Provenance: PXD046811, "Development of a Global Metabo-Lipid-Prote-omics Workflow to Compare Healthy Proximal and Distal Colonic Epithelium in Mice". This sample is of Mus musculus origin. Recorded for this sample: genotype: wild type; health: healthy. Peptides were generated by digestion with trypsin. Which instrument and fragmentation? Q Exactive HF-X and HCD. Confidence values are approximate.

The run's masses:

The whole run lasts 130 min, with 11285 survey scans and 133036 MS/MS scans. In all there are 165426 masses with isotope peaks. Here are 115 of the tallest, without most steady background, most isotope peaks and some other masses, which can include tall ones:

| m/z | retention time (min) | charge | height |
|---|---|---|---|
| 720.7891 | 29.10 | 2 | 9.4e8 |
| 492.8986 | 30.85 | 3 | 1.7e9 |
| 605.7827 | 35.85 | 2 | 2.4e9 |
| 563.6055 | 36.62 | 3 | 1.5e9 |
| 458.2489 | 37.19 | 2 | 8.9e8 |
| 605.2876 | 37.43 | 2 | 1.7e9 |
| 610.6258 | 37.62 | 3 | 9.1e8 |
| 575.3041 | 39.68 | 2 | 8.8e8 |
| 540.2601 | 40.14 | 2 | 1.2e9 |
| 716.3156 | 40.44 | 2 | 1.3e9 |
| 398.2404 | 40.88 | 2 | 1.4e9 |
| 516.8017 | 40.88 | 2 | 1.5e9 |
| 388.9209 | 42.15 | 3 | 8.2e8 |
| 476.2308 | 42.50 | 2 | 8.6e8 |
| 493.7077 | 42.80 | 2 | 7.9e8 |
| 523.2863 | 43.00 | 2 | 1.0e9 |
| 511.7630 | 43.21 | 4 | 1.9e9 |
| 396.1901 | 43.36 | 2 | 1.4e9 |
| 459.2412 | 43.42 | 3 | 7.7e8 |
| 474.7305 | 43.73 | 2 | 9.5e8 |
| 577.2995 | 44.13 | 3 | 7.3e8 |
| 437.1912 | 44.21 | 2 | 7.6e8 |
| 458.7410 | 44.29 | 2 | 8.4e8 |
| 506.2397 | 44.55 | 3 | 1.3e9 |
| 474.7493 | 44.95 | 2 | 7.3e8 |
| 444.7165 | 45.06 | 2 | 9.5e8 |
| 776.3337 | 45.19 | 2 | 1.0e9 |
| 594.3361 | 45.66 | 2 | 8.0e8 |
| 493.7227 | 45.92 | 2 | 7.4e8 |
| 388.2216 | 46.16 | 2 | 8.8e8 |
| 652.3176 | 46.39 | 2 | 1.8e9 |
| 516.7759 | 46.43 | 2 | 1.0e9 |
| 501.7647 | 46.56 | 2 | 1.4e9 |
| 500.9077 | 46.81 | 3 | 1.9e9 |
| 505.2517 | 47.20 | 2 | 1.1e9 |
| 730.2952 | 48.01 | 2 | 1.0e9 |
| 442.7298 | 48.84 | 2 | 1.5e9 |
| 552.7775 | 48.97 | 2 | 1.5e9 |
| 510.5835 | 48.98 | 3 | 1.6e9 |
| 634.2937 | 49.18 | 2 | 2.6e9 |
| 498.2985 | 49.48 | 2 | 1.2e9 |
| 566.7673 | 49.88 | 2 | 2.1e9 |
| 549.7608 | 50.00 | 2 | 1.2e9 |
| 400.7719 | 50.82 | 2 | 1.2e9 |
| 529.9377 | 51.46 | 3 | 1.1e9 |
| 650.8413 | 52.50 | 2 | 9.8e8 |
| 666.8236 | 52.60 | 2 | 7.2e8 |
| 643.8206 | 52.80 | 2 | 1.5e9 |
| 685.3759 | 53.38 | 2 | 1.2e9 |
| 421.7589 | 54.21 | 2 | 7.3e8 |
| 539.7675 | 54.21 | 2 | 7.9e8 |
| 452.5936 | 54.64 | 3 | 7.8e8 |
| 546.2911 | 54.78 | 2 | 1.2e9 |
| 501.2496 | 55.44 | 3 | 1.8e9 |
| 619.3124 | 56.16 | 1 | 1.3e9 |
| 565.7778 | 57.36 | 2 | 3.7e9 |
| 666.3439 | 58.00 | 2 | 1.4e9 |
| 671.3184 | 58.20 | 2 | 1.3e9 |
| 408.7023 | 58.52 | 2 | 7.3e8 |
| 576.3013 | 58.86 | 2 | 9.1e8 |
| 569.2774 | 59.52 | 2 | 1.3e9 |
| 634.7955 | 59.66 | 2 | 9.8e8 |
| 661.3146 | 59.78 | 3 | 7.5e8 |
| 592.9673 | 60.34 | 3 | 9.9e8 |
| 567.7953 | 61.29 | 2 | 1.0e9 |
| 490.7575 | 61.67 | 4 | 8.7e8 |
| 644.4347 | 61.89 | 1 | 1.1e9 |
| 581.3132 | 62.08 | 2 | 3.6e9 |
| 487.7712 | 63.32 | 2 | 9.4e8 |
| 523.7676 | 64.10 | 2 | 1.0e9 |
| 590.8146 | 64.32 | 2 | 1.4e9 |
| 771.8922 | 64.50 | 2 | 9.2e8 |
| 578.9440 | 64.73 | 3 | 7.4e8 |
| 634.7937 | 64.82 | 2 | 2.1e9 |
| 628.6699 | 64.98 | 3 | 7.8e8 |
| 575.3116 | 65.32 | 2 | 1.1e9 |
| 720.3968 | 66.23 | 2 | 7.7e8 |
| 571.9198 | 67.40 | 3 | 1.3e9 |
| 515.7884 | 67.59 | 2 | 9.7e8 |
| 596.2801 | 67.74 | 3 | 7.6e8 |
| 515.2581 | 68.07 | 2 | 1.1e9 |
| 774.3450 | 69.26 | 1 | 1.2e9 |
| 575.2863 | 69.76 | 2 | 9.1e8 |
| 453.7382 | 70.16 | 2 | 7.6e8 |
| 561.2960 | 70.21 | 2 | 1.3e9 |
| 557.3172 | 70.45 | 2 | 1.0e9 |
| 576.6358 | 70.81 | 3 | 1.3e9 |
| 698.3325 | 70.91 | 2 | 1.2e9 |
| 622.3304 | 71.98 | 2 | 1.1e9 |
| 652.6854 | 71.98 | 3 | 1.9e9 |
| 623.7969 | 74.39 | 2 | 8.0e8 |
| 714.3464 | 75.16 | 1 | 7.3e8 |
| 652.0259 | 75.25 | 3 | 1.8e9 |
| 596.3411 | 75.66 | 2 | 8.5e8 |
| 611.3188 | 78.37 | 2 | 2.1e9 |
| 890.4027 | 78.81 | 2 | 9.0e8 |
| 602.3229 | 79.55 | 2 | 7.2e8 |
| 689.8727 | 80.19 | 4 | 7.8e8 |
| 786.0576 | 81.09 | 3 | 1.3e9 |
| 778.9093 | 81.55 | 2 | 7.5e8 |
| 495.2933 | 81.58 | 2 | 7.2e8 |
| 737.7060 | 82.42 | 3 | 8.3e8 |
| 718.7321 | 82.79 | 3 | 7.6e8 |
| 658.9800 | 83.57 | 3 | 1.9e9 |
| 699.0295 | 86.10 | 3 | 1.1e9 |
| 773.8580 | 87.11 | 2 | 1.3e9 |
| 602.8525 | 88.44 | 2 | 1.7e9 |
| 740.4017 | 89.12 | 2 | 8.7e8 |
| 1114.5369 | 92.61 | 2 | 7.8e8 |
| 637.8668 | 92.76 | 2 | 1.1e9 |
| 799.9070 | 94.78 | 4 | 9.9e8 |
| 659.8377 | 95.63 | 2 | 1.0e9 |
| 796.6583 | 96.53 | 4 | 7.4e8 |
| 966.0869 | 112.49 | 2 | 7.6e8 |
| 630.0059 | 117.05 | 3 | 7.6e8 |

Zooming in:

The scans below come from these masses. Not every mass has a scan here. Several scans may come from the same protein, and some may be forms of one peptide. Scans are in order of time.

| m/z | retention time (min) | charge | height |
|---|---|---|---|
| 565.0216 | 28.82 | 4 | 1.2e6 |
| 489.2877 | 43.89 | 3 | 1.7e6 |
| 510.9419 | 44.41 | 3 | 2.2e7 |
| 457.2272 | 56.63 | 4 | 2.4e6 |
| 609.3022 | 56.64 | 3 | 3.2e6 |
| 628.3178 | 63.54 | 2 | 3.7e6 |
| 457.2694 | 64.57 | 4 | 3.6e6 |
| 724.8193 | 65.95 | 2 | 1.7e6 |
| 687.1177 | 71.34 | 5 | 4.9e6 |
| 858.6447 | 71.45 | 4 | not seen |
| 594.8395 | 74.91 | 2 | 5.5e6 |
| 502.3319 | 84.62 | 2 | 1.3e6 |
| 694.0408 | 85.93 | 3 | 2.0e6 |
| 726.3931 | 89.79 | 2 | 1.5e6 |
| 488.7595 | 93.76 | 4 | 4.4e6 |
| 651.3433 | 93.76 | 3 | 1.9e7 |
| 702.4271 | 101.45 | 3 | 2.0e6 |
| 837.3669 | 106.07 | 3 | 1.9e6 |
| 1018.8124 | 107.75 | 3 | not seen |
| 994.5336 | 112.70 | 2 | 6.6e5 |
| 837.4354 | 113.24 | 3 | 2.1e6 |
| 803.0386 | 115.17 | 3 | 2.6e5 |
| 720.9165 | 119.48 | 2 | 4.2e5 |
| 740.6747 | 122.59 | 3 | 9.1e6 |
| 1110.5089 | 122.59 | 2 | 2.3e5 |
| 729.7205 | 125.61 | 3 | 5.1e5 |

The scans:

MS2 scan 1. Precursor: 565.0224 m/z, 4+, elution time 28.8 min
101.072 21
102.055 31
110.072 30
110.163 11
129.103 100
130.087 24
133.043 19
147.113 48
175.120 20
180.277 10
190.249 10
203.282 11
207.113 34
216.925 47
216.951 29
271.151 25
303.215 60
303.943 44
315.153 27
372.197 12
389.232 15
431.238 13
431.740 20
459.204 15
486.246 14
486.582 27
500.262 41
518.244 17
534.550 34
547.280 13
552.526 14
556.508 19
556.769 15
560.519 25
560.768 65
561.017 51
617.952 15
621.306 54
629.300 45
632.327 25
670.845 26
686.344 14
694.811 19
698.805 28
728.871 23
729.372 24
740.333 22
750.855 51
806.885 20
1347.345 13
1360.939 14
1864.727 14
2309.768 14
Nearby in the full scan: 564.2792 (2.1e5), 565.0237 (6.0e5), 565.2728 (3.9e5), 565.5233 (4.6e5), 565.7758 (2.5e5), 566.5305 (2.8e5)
Proposed peptides:
1) NRTQEQC(cam)VHNETKNELEK: 0.99
Source protein: Dynamin-like GTPase OPA1, mitochondrial (Opa1, P58281)
Annotated peaks: 129.10 = y1-H2O, 560.77 = parent-NH3 4+, 621.31 = y10 2+, 750.86 = y12 2+, 561.02 = parent-NH3 4+ M+1, 147.11 = y1, 629.30 = b5, 500.26 = b4, 102.06 = imm. E, 110.07 = imm. H, 698.81 = b11 2+, 315.15 = b5 2+, 670.85 = y11 2+, 632.33 = y5, 560.52 = parent-H2O 4+, 271.15 = b2, 130.09 = y1-NH3, 740.33 = b6-NH3, 101.07 = imm. Q, 133.04 = imm. C(cam), 459.20 = b7 2+, 431.24 = y7 2+, 372.20 = b3

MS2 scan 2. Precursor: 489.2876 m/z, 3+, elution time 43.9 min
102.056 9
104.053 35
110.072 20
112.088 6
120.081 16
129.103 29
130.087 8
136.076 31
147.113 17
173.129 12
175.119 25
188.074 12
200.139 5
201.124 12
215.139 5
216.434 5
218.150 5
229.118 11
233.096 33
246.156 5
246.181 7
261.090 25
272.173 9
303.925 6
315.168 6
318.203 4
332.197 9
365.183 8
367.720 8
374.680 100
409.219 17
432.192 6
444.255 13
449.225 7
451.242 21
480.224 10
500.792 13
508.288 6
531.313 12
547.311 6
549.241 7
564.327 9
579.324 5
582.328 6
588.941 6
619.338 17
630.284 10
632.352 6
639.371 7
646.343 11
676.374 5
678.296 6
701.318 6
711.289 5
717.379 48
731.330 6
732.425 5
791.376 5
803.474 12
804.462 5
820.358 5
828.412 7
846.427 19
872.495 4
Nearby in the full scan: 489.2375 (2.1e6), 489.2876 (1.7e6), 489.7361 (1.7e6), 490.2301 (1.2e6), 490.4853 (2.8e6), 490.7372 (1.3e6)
Proposed peptides:
1) KQGHIVAISSIQGK: 0.99
Source protein: Dehydrogenase/reductase SDR family member 7B (Dhrs7b, Q99J47)
Annotated peaks: 129.10 = y1-H2O, 451.24 = b4, 110.07 = imm. H, 619.34 = y6, 147.11 = y1, 120.08 = b2-H2O 2+, 332.20 = y3, 564.33 = b5, 130.09 = y1-NH3, 367.72 = b7 2+, 315.17 = y3-NH3, 732.43 = y7

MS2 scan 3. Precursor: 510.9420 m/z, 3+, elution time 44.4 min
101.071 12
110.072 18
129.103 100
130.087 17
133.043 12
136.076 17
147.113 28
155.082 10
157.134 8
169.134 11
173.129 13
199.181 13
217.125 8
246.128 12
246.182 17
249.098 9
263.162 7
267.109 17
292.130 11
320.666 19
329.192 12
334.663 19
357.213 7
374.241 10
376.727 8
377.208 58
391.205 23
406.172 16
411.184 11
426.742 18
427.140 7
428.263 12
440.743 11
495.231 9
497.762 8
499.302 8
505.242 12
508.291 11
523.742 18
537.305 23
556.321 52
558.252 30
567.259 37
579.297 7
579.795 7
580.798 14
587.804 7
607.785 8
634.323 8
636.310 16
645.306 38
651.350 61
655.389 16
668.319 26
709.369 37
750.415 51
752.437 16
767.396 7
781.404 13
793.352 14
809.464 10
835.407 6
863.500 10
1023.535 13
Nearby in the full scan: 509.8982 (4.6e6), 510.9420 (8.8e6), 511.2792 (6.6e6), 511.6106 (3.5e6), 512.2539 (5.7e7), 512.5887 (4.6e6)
Proposed peptides:
1) LKEHC(cam)IVNYQVK: 0.99
Source protein: Carboxymethylenebutenolidase homolog (Cmbl, Q8R1G2)
Annotated peaks: 129.10 = y1-H2O, 651.35 = y5, 750.42 = y6, 709.37 = y11 2+, 147.11 = y1, 668.32 = b5, 537.31 = y4, 391.21 = b6 2+, 334.66 = b5 2+, 110.07 = imm. H, 136.08 = imm. Y, 130.09 = y1-NH3, 246.18 = y2, 636.31 = y10-H2O 2+, 406.17 = int(NYQ), 580.80 = y9 2+, 781.40 = b6, 1023.54 = y8, 133.04 = imm. C(cam), 505.24 = int(VNYQ), 101.07 = imm. Q, 508.29 = b4, 440.74 = b7 2+, 411.18 = int(HC(cam)I), 863.50 = y7, 374.24 = y3, 497.76 = b8 2+, 634.32 = y5-NH3, 579.80 = b9 2+ M+1, 427.14 = int(EHC(cam)), 357.21 = y3-NH3, 579.30 = b9 2+

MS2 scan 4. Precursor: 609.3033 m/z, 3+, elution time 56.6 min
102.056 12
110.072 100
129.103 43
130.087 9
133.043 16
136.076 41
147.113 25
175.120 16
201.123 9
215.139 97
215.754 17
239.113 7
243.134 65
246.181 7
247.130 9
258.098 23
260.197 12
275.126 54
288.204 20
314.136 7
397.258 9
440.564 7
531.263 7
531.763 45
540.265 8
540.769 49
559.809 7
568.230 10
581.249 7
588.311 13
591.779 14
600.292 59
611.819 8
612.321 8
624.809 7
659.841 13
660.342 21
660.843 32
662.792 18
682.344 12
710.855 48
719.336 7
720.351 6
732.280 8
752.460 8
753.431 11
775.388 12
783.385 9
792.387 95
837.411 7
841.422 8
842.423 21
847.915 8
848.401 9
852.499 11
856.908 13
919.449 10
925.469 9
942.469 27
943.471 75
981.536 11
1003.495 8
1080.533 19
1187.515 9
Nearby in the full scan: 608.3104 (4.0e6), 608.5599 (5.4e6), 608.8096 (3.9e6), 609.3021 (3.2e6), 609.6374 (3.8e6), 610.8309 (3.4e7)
Proposed peptides:
1) LEYGGMGHEVQVEHIK: 0.99
Source protein: Carboxymethylenebutenolidase homolog (Cmbl, Q8R1G2)
Annotated peaks: 110.07 = imm. H, 215.14 = a2, 792.39 = y14 2+, 243.13 = b2, 710.86 = y13 2+, 129.10 = y1-H2O, 136.08 = imm. Y, 147.11 = y1, 588.31 = y10 2+, 856.91 = y15 2+, 682.34 = y12 2+, 102.06 = imm. E, 260.20 = y2, 753.43 = y6, 852.50 = y7, 981.54 = y8, 848.40 = y15-NH3 2+, 783.39 = y14-H2O 2+, 397.26 = y3, 130.09 = y1-NH3, 559.81 = y9 2+

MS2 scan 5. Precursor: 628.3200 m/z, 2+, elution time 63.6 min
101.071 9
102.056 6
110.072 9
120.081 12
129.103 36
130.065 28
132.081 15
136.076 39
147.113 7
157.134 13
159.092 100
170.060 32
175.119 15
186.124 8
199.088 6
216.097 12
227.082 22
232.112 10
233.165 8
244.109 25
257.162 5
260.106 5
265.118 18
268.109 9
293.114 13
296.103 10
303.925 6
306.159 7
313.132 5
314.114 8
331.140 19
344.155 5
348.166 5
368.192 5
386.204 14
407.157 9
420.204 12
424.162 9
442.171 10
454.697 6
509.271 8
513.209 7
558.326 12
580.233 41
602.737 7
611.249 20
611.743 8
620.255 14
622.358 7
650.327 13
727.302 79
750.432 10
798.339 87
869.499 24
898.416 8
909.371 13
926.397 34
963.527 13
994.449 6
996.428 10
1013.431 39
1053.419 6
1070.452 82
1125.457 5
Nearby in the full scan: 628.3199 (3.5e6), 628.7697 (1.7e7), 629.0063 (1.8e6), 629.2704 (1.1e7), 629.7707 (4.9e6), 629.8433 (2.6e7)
Proposed peptides:
1) YENVQIAGSFK: 0.90
Source protein: Serine dehydratase-like (Sdsl, Q8R238)
Annotated peaks: 136.08 = imm. Y, 129.10 = y1-H2O, 265.12 = a2, 293.11 = b2, 963.53 = y9, 120.08 = imm. F, 101.07 = imm. Q, 407.16 = b3, 509.27 = y5, 622.36 = y6, 147.11 = y1, 102.06 = imm. E
Likely co-fragmented peptide: WGSQAFC(cam)NMR, charge 2, m/z 628.77; its peaks: 175.12 = y1, 244.11 = b2, 306.16 = y2, 331.14 = b3, 420.20 = y3, 580.23 = y4, 727.30 = y5, 798.34 = y6, 926.40 = y7, 1013.43 = y8, 1070.45 = y9

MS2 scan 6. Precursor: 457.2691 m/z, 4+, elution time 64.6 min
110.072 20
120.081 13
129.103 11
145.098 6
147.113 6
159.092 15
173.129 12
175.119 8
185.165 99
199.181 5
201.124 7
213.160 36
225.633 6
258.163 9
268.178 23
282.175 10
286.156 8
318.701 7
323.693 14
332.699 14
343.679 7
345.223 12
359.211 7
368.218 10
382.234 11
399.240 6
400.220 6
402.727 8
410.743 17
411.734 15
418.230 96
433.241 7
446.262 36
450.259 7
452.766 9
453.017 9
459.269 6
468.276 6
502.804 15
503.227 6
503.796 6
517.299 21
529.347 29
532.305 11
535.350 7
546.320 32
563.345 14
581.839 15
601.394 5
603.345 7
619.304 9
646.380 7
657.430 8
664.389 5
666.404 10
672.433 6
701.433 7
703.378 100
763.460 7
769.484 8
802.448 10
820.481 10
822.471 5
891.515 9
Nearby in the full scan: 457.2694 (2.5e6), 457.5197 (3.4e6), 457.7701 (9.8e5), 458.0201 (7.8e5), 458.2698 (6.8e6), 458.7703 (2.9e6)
Proposed peptides:
1) HRVGLTASLAGPHAILGR: 0.99
Source protein: Extracellular superoxide dismutase [Cu-Zn] (Sod3, O09164)
Annotated peaks: 446.26 = y9 2+, 546.32 = y11 2+, 529.35 = y5, 110.07 = imm. H, 410.74 = y8 2+, 411.73 = b8 2+, 502.80 = y10 2+, 581.84 = y12 2+, 332.70 = b6 2+, 563.35 = b5, 323.69 = b6-H2O 2+, 173.13 = int(SL-CO), 345.22 = y3, 382.23 = y7 2+, 532.31 = b11 2+, 368.22 = b7 2+, 282.18 = b5 2+, 666.40 = y6, 820.48 = y8, 453.02 = parent-NH3 4+, 452.77 = parent-H2O 4+, 891.52 = y9, 402.73 = b8-H2O 2+, 175.12 = y1, 450.26 = b4, 763.46 = y7, 359.21 = b7-H2O 2+, 535.35 = a5, 433.24 = b13 3+, 201.12 = int(SL), 646.38 = b6-H2O, 503.80 = b10 2+, 468.28 = b9 2+, 459.27 = b9-H2O 2+, 225.63 = b4 2+, 664.39 = b6
Likely co-fragmented peptide: VKDC(cam)PPADLIIK, charge 3, m/z 456.92; its peaks: 147.11 = y1, 503.23 = b4, 601.39 = y5, 672.43 = y6, 769.48 = y7

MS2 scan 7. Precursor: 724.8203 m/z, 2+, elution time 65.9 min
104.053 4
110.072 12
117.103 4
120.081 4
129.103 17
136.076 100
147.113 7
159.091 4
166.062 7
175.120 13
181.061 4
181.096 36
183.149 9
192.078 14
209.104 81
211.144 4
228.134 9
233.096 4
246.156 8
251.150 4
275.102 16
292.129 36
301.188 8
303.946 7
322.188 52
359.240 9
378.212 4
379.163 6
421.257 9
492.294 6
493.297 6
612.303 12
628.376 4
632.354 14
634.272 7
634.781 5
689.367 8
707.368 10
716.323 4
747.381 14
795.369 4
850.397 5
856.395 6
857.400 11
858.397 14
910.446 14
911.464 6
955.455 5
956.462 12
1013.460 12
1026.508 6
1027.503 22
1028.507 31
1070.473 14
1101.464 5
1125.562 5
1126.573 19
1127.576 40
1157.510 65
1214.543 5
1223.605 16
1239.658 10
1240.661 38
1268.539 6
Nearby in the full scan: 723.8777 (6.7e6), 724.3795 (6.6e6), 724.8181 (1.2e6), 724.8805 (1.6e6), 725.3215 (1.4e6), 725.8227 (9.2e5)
Proposed peptides:
1) YQSC(cam)YDC(cam)ILAR: 0.99
Source protein: Semaphorin-4G (Sema4g, Q9WUH7)
Annotated peaks: 136.08 = imm. Y, 1157.51 = y9, 292.13 = b2, 275.10 = b2-NH3, 632.35 = y5, 910.45 = y7, 747.38 = y6, 1070.47 = y8, 175.12 = y1, 359.24 = y3, 246.16 = y2, 1268.54 = y10-NH3, 379.16 = b3
Likely co-fragmented peptide: AHLVAVFNEYQR, charge 2, m/z 723.88; its peaks: 209.10 = b2, 322.19 = b3, 421.26 = b4, 492.29 = b5, 856.40 = y6, 1125.56 = y9

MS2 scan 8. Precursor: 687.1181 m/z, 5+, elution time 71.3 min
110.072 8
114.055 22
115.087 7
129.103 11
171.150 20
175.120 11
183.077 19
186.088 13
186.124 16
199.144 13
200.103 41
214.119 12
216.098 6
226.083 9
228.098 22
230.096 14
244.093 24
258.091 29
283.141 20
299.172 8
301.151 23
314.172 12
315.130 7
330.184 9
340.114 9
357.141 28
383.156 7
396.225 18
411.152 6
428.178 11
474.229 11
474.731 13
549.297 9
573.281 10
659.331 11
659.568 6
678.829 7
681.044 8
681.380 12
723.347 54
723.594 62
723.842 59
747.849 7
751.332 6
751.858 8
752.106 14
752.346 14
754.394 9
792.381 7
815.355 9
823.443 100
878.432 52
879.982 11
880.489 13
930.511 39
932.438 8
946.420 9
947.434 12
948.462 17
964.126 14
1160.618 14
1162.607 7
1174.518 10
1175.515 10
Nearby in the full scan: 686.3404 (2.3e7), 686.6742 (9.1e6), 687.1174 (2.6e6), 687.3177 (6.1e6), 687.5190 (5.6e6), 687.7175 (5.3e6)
Proposed peptides:
1) (ac)-ANEANPC(cam)PC(cam)DIGHKLEYGGMGHEVQVEHIK: 0.90
Source protein: Carboxymethylenebutenolidase homolog (Cmbl, Q8R1G2)
Annotated peaks: 878.43 = y23 3+, 200.10 = a2, 357.14 = b3, 228.10 = b2, 114.06 = b1, 283.14 = int(ANP), 964.13 = y25 3+, 428.18 = b4, 474.23 = y13 3+, 129.10 = y1-H2O, 754.39 = y20 3+, 340.11 = b3-NH3, 110.07 = imm. H, 792.38 = y14 2+, 315.13 = int(NEA), 411.15 = b4-NH3

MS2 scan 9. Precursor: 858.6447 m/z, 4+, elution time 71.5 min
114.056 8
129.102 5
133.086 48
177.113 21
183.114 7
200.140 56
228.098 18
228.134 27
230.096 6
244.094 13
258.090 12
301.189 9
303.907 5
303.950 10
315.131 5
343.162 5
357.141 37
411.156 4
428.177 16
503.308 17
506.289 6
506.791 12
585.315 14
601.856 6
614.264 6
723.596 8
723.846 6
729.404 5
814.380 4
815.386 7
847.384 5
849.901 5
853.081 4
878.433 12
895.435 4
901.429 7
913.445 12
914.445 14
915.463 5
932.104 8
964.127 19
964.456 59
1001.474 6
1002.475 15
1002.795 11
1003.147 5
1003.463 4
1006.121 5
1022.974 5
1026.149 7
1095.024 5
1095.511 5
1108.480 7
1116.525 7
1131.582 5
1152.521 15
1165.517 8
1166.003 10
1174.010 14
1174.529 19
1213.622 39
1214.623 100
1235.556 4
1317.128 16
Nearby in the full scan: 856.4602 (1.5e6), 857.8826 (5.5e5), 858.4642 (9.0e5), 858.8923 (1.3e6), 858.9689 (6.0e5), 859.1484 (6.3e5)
The same neutral mass as scan 8, in a different charge state and at about the same time. Shared peaks include scan 8's b1, b2, b3, b4, y23 3+ and y25 3+.
Proposed peptides:
1) (ac)-ANEANPC(cam)PC(cam)DIGHKLEYGGMGHEVQVEHIK: 0.60
Source protein: Carboxymethylenebutenolidase homolog (Cmbl, Q8R1G2), if the peptide is right
Annotated peaks: 964.46 = y25 3+ M+1, 357.14 = b3, 964.13 = y25 3+, 228.10 = b2, 1317.13 = y23 2+, 428.18 = b4, 913.45 = y16 2+, 878.43 = y23 3+, 114.06 = b1, 129.10 = y1-H2O, 411.16 = b4-NH3

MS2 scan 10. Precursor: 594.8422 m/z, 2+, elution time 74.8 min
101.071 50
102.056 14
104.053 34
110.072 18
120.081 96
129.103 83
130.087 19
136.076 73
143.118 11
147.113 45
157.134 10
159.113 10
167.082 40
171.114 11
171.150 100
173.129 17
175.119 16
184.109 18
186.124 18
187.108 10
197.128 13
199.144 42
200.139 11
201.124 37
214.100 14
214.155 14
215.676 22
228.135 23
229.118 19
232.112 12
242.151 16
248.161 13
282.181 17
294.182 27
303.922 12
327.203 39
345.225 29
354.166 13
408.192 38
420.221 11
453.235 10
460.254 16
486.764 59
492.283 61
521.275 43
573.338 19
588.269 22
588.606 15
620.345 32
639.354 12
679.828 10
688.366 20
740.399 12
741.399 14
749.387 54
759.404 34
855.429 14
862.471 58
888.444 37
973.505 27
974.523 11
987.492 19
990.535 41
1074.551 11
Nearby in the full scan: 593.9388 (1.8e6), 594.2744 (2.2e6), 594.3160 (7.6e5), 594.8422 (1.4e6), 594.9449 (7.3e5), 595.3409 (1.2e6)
Proposed peptides:
1) VVQLEVLC(cam)TK: 0.90
Source protein: 5'-nucleotidase (Nt5e, Q61503)
Annotated peaks: 171.15 = a2, 129.10 = y1-H2O, 486.76 = y8-H2O 2+, 862.47 = y7, 749.39 = y6, 101.07 = imm. Q, 147.11 = y1, 521.28 = y4, 199.14 = b2, 990.54 = y8, 327.20 = b3, 408.19 = y3, 620.35 = y5, 973.51 = y8-NH3, 130.09 = y1-NH3, 102.06 = imm. E, 248.16 = y2
Likely co-fragmented peptide: QMYGKGEMDTFPTFK, charge 3, m/z 593.94; its peaks: 294.18 = y2, 492.28 = y4, 639.35 = y5, 740.40 = y6, 855.43 = y7

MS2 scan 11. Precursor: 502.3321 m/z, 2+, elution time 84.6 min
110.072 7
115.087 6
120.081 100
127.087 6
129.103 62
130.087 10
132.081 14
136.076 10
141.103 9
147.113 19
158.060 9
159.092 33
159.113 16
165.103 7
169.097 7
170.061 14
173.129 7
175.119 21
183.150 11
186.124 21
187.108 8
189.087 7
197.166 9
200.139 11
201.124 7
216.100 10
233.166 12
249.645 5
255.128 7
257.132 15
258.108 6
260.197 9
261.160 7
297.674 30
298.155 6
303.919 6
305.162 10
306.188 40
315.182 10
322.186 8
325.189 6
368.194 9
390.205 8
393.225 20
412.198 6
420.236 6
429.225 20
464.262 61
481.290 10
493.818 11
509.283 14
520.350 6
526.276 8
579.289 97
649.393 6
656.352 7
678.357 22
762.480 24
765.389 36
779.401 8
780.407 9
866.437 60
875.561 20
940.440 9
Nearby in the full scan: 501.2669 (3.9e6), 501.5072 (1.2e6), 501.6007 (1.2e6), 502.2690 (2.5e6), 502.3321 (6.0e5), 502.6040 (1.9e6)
Proposed peptides:
1) KLIEFLLK: 0.99
Source protein: Serine/threonine-protein phosphatase 6 regulatory subunit 3 (Ppp6r3, Q922D4)
Annotated peaks: 120.08 = imm. F, 129.10 = y1-H2O, 762.48 = y6, 875.56 = y7, 147.11 = y1, 493.82 = parent-NH3 2+, 130.09 = y1-NH3, 260.20 = y2, 649.39 = y5, 520.35 = y4

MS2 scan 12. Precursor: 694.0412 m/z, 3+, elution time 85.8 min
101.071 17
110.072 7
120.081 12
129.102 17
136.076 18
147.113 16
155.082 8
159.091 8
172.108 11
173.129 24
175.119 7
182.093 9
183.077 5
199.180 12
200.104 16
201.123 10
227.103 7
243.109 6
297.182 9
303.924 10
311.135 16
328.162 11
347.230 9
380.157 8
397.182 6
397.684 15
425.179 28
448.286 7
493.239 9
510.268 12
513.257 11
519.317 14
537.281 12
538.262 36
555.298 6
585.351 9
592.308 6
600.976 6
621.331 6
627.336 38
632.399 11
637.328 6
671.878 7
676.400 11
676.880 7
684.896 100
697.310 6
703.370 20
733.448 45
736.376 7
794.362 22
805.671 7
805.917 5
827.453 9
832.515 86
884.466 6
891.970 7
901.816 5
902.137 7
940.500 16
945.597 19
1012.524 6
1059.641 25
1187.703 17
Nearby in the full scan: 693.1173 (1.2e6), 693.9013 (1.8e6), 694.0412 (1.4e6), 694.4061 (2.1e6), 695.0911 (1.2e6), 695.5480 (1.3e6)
Proposed peptides:
1) SLPEETVDLIVHHTSFKK: 0.90
Source protein: Sulfotransferase 1A1 (Sult1a1, P52840)
Annotated peaks: 627.34 = y16 3+, 173.13 = a2, 129.10 = y1-H2O, 147.11 = y1, 940.50 = y16 2+, 120.08 = imm. F, 201.12 = b2, 827.45 = y14 2+, 891.97 = y15 2+, 110.07 = imm. H, 884.47 = y7
Likely co-fragmented peptide: QAQNIVTLATSIK, charge 2, m/z 693.90; its peaks: 200.10 = b2, 328.16 = b3, 347.23 = y3, 519.32 = y5, 632.40 = y6, 733.45 = y7, 832.52 = y8, 945.60 = y9, 1059.64 = y10, 1187.70 = y11

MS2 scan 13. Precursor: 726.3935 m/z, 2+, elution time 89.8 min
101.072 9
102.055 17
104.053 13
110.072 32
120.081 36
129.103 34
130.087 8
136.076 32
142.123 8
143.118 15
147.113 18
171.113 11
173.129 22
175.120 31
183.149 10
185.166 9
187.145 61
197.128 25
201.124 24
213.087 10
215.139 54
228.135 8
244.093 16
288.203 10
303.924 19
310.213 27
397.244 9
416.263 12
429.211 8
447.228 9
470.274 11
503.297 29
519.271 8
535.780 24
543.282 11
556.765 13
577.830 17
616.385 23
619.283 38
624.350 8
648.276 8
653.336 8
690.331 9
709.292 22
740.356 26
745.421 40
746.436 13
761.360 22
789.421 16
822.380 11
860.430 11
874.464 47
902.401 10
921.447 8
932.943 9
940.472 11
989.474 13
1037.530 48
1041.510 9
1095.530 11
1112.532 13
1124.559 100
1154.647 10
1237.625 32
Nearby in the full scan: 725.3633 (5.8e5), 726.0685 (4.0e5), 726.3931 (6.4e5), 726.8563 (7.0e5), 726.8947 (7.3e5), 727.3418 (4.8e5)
Proposed peptides:
1) LTISYEELSQIR: 0.99
Source protein: Semaphorin-4G (Sema4g, Q9WUH7)
Annotated peaks: 1124.56 = y9, 187.15 = a2, 215.14 = b2, 1037.53 = y8, 874.46 = y7, 745.42 = y6, 136.08 = imm. Y, 175.12 = y1, 503.30 = y4, 310.21 = b3-H2O, 197.13 = b2-H2O, 201.12 = int(IS), 616.39 = y5, 173.13 = int(IS-CO), 102.06 = imm. E, 416.26 = y3, 288.20 = y2, 397.24 = b4-H2O, 101.07 = imm. Q, 519.27 = y8 2+

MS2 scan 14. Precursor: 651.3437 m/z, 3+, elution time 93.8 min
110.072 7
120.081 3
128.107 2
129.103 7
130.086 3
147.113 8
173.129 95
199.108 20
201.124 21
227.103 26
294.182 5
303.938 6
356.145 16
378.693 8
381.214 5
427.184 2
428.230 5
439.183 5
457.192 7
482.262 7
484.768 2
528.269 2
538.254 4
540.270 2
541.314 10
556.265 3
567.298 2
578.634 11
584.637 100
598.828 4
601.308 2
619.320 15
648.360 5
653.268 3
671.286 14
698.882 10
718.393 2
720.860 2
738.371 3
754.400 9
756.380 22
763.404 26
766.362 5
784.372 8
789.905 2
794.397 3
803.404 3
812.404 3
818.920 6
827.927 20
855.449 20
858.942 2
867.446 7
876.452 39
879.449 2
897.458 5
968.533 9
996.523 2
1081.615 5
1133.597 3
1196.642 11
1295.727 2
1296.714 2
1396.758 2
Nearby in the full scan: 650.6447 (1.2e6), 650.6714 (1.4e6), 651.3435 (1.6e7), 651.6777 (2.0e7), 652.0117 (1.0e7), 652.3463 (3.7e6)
Compared with scan 12, the neutral mass is about 128.09 Da lighter. The peaks in common include scan 12's b2 and y1. Moved by the same mass, divided by the ion's charge: that scan's y14 2+ to 763.40 (y13 2+ here), y15 2+ to 827.93 (y14 2+ here), y16 2+ to 876.45 (y15 2+ here), y16 3+ to 584.64 (y15 3+ here).
Proposed peptides:
1) SLPEETVDLIVHHTSFK: 0.99
Source protein: Sulfotransferase 1A1 (Sult1a1, P52840)
Annotated peaks: 584.64 = y15 3+, 173.13 = a2, 876.45 = y15 2+, 763.40 = y13 2+, 227.10 = int(PE), 756.38 = b7, 201.12 = b2, 827.93 = y14 2+, 855.45 = y7, 199.11 = int(PE-CO), 356.15 = int(PEE), 619.32 = y5, 671.29 = int(PEETVD), 1196.64 = b11, 698.88 = y12 2+, 541.31 = y9 2+, 968.53 = y8, 754.40 = y13-H2O 2+, 147.11 = y1, 378.69 = y6 2+, 457.19 = int(PEET), 110.07 = imm. H, 129.10 = y1-H2O, 482.26 = y4, 867.45 = y15-H2O 2+, 818.92 = y14-H2O 2+, 428.23 = y7 2+, 1081.62 = y9, 294.18 = y2, 648.36 = y11 2+, 381.21 = y3, 538.25 = b5-H2O, 598.83 = y10 2+, 130.09 = y1-NH3, 556.27 = b5, 738.37 = b7-H2O, 120.08 = imm. F, 484.77 = y8 2+, 601.31 = y5-H2O, 1396.76 = y12, 528.27 = a5

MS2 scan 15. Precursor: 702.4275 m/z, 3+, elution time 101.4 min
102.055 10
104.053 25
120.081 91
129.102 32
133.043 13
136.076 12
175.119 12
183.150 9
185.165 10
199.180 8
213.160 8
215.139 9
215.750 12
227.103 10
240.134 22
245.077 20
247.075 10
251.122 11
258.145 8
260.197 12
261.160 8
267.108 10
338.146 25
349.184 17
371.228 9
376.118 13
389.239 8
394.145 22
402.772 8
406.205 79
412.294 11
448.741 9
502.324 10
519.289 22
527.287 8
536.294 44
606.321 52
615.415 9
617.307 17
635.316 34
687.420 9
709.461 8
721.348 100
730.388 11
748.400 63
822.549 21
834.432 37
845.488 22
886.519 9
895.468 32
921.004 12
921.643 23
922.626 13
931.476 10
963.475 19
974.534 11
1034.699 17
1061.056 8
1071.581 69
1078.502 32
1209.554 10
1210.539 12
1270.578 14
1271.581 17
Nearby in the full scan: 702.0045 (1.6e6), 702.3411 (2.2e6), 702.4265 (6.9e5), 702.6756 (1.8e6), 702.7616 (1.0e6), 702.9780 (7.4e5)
Proposed peptides:
1) KLGIPVTIVLPEGTSVQVVR: 0.90
Source protein: Serine dehydratase-like (Sdsl, Q8R238)
Annotated peaks: 1071.58 = y10, 536.29 = y10 2+, 845.49 = y8, 822.55 = b8, 1034.70 = b10, 175.12 = y1, 412.29 = b4, 974.53 = y9, 102.06 = imm. E, 687.42 = y6, 402.77 = b8-H2O 2+, 709.46 = b7, 527.29 = y10-H2O 2+
Likely co-fragmented peptide: EHAPSIIFMDEIDSIGSSR, charge 3, m/z 702.01; its peaks: 267.11 = b2, 338.15 = b3, 349.18 = y3, 406.21 = y4, 519.29 = y5, 606.32 = y6, 635.32 = b6, 721.35 = y7, 748.40 = b7, 834.43 = y8, 895.47 = b8, 963.48 = y9, 1078.50 = y10, 1209.55 = y11, 1270.58 = b11

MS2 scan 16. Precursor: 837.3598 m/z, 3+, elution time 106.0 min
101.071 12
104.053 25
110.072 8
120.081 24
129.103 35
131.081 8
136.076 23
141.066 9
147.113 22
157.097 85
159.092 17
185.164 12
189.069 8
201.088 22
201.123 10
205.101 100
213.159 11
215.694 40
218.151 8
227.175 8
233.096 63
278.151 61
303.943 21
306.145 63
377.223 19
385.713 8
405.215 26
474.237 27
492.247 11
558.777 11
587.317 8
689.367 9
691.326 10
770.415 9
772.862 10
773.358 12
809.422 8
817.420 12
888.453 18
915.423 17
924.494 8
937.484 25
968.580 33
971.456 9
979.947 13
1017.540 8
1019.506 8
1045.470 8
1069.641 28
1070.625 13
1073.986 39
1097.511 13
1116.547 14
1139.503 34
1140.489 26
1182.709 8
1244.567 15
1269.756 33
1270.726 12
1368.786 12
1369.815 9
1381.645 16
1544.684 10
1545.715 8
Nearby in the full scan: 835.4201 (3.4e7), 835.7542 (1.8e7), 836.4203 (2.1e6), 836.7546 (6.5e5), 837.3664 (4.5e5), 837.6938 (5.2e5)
Proposed peptides:
1) TMMGMEWVYHFC(cam)PQTAYVMK: 0.90
Source protein: Beta-1,3-galactosyltransferase 5 (B3galt5, Q9JI67)
Annotated peaks: 205.10 = a2, 233.10 = b2, 278.15 = y2, 1073.99 = y17 2+, 129.10 = y1-H2O, 1139.50 = y18 2+, 937.48 = y8, 104.05 = imm. M, 120.08 = imm. F, 136.08 = imm. Y, 147.11 = y1, 377.22 = y3, 159.09 = imm. W, 915.42 = y14 2+, 1381.65 = y11, 1244.57 = y10, 1097.51 = y9, 979.95 = y15 2+, 773.36 = y12 2+ M+1, 101.07 = imm. Q, 1544.68 = y12, 772.86 = y12 2+, 691.33 = y11 2+, 189.07 = int(MG), 110.07 = imm. H, 1045.47 = y16 2+

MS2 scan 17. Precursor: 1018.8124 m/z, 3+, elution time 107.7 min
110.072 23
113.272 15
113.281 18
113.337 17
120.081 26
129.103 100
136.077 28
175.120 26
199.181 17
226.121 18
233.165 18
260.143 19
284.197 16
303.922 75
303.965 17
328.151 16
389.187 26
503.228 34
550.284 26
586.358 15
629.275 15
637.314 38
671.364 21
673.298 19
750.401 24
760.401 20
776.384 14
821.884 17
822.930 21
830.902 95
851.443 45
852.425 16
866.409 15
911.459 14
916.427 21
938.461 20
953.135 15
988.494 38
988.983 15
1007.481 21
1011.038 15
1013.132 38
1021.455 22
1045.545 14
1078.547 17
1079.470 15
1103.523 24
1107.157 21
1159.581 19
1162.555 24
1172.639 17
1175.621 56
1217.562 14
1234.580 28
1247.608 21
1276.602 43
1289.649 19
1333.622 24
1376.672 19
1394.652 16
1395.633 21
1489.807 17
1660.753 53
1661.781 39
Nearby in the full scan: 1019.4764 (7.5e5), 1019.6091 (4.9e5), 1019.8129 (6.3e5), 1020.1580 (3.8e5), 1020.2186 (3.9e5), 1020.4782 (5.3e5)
Proposed peptides:
1) MKENPMANYTTIPTEVMDHTISPFMR: 0.99
Source protein: a variant or close relative of Sulfotransferase 1A1 (Sult1a1, P52840)
Annotated peaks: 830.90 = y14 2+, 1660.75 = y14, 851.44 = y7, 1276.60 = y22 2+, 637.31 = y5, 1013.13 = parent-NH3 3+, 988.49 = y8, 503.23 = b4, 136.08 = imm. Y, 1234.58 = y10, 550.28 = y4, 120.08 = imm. F, 389.19 = b3, 175.12 = y1, 1333.62 = y11, 750.40 = y6, 1103.52 = y9, 1162.56 = y20 2+, 110.07 = imm. H, 260.14 = b2, 821.88 = y14-H2O 2+, 1394.65 = b12, 328.15 = int(PTE), 1079.47 = b9, 1217.56 = y10-NH3

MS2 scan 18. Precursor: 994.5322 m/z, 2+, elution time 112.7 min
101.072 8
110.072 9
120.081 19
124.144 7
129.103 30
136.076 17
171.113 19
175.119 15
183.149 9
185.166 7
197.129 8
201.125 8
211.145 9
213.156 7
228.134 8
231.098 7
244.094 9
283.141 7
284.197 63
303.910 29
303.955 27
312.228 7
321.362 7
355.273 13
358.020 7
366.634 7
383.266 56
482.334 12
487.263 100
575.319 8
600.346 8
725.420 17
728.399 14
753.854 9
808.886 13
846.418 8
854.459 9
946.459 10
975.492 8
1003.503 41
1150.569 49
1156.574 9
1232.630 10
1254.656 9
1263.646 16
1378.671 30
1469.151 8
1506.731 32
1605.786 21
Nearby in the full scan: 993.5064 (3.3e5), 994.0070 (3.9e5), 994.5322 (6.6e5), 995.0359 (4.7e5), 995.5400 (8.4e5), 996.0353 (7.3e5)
Proposed peptides:
1) AVIVVQDIFGW(diox)QLPNTR: 0.90
Source protein: Carboxymethylenebutenolidase homolog (Cmbl, Q8R1G2)
Annotated peaks: 487.26 = y4, 284.20 = b3, 383.27 = b4, 1150.57 = y9, 1003.50 = y8, 1506.73 = y12, 1378.67 = y11, 1605.79 = y13, 171.11 = b2, 120.08 = imm. F, 725.42 = b7, 1263.65 = y10, 175.12 = y1, 728.40 = y6, 355.27 = a4, 482.33 = b5, 183.15 = int(LP-CO), 211.15 = int(LP), 244.09 = int(QD), 101.07 = imm. Q, 228.13 = int(VQ), 600.35 = y5, 312.23 = int(VIV)

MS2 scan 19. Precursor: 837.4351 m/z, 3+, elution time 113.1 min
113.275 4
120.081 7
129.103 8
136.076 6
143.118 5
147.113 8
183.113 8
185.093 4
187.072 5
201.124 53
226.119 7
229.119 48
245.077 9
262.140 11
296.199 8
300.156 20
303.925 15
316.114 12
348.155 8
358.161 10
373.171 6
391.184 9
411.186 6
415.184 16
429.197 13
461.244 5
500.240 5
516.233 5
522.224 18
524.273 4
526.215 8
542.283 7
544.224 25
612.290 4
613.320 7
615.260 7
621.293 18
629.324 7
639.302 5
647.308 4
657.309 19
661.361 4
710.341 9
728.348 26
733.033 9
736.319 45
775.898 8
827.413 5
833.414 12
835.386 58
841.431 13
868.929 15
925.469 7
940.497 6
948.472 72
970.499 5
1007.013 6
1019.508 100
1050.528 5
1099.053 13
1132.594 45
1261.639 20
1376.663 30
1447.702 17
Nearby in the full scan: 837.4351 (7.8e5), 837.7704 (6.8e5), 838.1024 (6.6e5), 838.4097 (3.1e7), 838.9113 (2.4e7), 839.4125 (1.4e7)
Proposed peptides:
1) VTLPSYLAN(deam)GGDGFQMIKDELLK: 0.85
Source protein: 5'-nucleotidase (Nt5e, Q61503)
Annotated peaks: 201.12 = b2, 1376.66 = b14-NH3, 868.93 = y16 2+, 1099.05 = y20 2+, 833.41 = y15 2+, 733.03 = y20 3+, 183.11 = b2-H2O, 296.20 = b3-H2O, 129.10 = y1-H2O, 775.90 = y14 2+, 147.11 = y1, 925.47 = y17 2+, 120.08 = imm. F, 136.08 = imm. Y, 1007.01 = y18 2+, 1050.53 = y19 2+, 661.36 = b6

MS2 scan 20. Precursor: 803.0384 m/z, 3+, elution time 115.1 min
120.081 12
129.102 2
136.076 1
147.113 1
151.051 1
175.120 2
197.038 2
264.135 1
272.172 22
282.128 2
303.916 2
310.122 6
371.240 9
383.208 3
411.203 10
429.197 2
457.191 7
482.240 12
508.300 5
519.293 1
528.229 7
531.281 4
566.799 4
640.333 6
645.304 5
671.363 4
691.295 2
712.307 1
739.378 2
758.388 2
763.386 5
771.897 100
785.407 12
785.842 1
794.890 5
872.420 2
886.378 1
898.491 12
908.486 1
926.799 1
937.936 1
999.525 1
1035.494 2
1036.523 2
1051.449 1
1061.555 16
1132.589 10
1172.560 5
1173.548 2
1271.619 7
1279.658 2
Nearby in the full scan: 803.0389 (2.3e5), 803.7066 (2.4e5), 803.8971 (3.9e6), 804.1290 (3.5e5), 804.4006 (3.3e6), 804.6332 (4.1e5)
Proposed peptides:
1) SGTTWMSEIMDM(ox)IYQGGKLDK: 0.35
2) SGTTWMSEIM(ox)DMIYQGGKLDK: 0.25
Source protein: a variant or close relative of Sulfotransferase 1A1 (Sult1a1, P52840), if the peptide is right
Annotated peaks (best match): 129.10 = y1-H2O, 872.42 = y15 2+, 136.08 = imm. Y, 937.94 = y16 2+, 147.11 = y1, 908.49 = y8

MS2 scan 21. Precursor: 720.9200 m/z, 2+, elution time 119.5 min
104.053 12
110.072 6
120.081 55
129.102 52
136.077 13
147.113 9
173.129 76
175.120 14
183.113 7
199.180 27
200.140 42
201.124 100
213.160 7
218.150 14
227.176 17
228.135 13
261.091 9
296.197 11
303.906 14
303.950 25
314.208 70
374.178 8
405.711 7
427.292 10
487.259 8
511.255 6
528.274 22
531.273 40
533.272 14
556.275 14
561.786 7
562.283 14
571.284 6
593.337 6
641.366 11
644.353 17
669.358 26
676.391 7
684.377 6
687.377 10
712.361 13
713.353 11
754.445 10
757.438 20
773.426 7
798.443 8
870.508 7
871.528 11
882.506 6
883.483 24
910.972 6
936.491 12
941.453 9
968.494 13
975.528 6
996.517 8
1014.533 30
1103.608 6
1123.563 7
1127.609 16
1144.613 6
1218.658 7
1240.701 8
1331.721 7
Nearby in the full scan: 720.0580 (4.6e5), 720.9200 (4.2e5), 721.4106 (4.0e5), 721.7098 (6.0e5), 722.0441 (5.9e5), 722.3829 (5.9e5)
Proposed peptides:
1) LSLLVHNASVM(ox)LK: 0.90
Source protein: F-box only protein 33 (Fbxo33, Q8VE08)
Annotated peaks: 201.12 = b2, 173.13 = a2, 314.21 = b3, 129.10 = y1-H2O, 1014.53 = y9, 1127.61 = y10, 104.05 = imm. M, 296.20 = b3-H2O, 427.29 = b4, 147.11 = y1, 1240.70 = y11, 996.52 = y9-H2O, 183.11 = b2-H2O, 593.34 = y5, 110.07 = imm. H
Likely co-fragmented peptide: RPAC(cam)GGLPMISFLILPMQR, charge 3, m/z 719.72; its peaks: 175.12 = y1, 531.27 = y4, 644.35 = y5, 712.36 = b7, 757.44 = y6

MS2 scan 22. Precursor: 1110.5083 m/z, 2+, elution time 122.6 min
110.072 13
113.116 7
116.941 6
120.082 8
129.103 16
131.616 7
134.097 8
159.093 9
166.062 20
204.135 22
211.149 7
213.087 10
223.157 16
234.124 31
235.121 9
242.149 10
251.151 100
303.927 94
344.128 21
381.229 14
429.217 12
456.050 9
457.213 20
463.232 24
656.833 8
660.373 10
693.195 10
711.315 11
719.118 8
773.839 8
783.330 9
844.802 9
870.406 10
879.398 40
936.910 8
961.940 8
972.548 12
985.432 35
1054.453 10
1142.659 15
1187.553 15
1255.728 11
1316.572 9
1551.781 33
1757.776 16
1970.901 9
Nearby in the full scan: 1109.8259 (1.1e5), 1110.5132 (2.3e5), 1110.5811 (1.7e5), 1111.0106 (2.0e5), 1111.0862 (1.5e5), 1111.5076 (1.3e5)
Proposed peptides:
1) LHPDPGTWESFLENFMDGK: 0.90
Source protein: Sulfotransferase 1A1 (Sult1a1, P52840)
Annotated peaks: 251.15 = b2, 879.40 = y15 2+, 985.43 = y17 2+, 463.23 = b4, 204.14 = y2, 1757.78 = y15, 223.16 = a2, 129.10 = y1-H2O, 1187.55 = y10, 110.07 = imm. H, 711.32 = y6, 213.09 = int(PD), 159.09 = imm. W, 1316.57 = y11, 235.12 = int(HP), 120.08 = imm. F, 936.91 = y16 2+

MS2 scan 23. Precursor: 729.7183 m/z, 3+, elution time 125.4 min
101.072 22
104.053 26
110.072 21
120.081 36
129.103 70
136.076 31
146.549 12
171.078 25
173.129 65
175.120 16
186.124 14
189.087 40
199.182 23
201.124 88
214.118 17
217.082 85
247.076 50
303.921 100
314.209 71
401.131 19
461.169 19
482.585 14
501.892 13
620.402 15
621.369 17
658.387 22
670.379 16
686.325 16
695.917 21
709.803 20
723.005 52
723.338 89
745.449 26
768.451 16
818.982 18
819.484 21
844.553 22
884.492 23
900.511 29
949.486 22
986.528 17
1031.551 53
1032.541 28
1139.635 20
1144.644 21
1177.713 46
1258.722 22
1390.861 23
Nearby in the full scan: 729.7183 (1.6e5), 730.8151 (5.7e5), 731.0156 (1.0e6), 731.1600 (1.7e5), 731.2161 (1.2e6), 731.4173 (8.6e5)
Proposed peptides:
1) TDSDMFVNVGYLTELLLKK picked at isotope +1: 0.90
Source protein: Beta-1,3-galactosyltransferase 5 (B3galt5, Q9JI67)
Annotated peaks: 217.08 = b2, 129.10 = y1-H2O, 1177.71 = y10, 189.09 = a2, 120.08 = imm. F, 136.08 = imm. Y, 745.45 = y13 2+, 104.05 = imm. M, 884.49 = y15 2+, 844.55 = y7, 695.92 = y12 2+, 819.48 = y14 2+ M+1, 401.13 = b4-H2O, 818.98 = y14 2+

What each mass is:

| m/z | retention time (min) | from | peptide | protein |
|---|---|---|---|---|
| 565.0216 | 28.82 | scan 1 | NRTQEQC(cam)VHNETKNELEK | Opa1 |
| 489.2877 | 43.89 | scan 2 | KQGHIVAISSIQGK | Dhrs7b |
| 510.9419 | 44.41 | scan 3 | LKEHC(cam)IVNYQVK | Cmbl |
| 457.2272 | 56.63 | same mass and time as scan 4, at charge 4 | LEYGGMGHEVQVEHIK | Cmbl |
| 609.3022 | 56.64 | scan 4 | LEYGGMGHEVQVEHIK | Cmbl |
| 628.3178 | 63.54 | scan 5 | YENVQIAGSFK | Sdsl |
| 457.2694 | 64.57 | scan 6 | HRVGLTASLAGPHAILGR | Sod3 |
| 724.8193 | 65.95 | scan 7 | YQSC(cam)YDC(cam)ILAR | Sema4g |
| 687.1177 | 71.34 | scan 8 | (ac)-ANEANPC(cam)PC(cam)DIGHKLEYGGMGHEVQVEHIK | Cmbl |
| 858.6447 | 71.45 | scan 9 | (ac)-ANEANPC(cam)PC(cam)DIGHKLEYGGMGHEVQVEHIK (uncertain) | Cmbl, if the peptide is right |
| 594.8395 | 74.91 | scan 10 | VVQLEVLC(cam)TK | Nt5e |
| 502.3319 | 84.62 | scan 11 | KLIEFLLK | Ppp6r3 |
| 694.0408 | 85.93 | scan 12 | SLPEETVDLIVHHTSFKK | Sult1a1 |
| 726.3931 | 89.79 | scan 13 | LTISYEELSQIR | Sema4g |
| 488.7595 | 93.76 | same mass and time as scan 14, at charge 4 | SLPEETVDLIVHHTSFK | Sult1a1 |
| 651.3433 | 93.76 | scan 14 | SLPEETVDLIVHHTSFK | Sult1a1 |
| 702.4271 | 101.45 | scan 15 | KLGIPVTIVLPEGTSVQVVR | Sdsl |
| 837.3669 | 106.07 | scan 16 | TMMGMEWVYHFC(cam)PQTAYVMK | B3galt5 |
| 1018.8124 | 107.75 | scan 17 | MKENPMANYTTIPTEVMDHTISPFMR | a variant or close relative of Sult1a1 |
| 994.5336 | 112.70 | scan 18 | AVIVVQDIFGW(diox)QLPNTR | Cmbl |
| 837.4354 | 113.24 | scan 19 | VTLPSYLAN(deam)GGDGFQMIKDELLK | Nt5e |
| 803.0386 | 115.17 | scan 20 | SGTTWMSEIMDM(ox)IYQGGKLDK (only a guess) | a variant or close relative of Sult1a1, if the peptide is right |
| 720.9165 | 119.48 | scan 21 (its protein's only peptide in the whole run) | LSLLVHNASVM(ox)LK | Fbxo33 (rests on one peptide) |
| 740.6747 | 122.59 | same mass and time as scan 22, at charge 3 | LHPDPGTWESFLENFMDGK | Sult1a1 |
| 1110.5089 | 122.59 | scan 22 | LHPDPGTWESFLENFMDGK | Sult1a1 |
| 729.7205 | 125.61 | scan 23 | TDSDMFVNVGYLTELLLKK picked at isotope +1 | B3galt5 |

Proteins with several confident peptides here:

- Scans 3, 4, 8 and 18: 4 peptides of Carboxymethylenebutenolidase homolog (Cmbl, Q8R1G2). These scans cover residues 2-31, 44-60 and 194-205 of its 245 residues. Scan 9 may belong here too.
- Scans 5 and 15: 2 peptides of Serine dehydratase-like (Sdsl, Q8R238). These scans cover residues 38-48 and 85-104 of its 329 residues.
- Scans 7 and 13: 2 peptides of Semaphorin-4G (Sema4g, Q9WUH7). These scans cover residues 36-47 and 509-519 of its 837 residues.
- Scans 10 and 19: 2 peptides of 5'-nucleotidase (Nt5e, Q61503). These scans cover residues 471-480 and 497-519 of its 576 residues.
- Scans 12, 14, 17 and 22: 4 peptides of Sulfotransferase 1A1 (Sult1a1, P52840) or of its close relatives. Scan 20 may belong here too.
- Scans 16 and 23: 2 peptides of Beta-1,3-galactosyltransferase 5 (B3galt5, Q9JI67). These scans cover residues 133-171 of its 308 residues.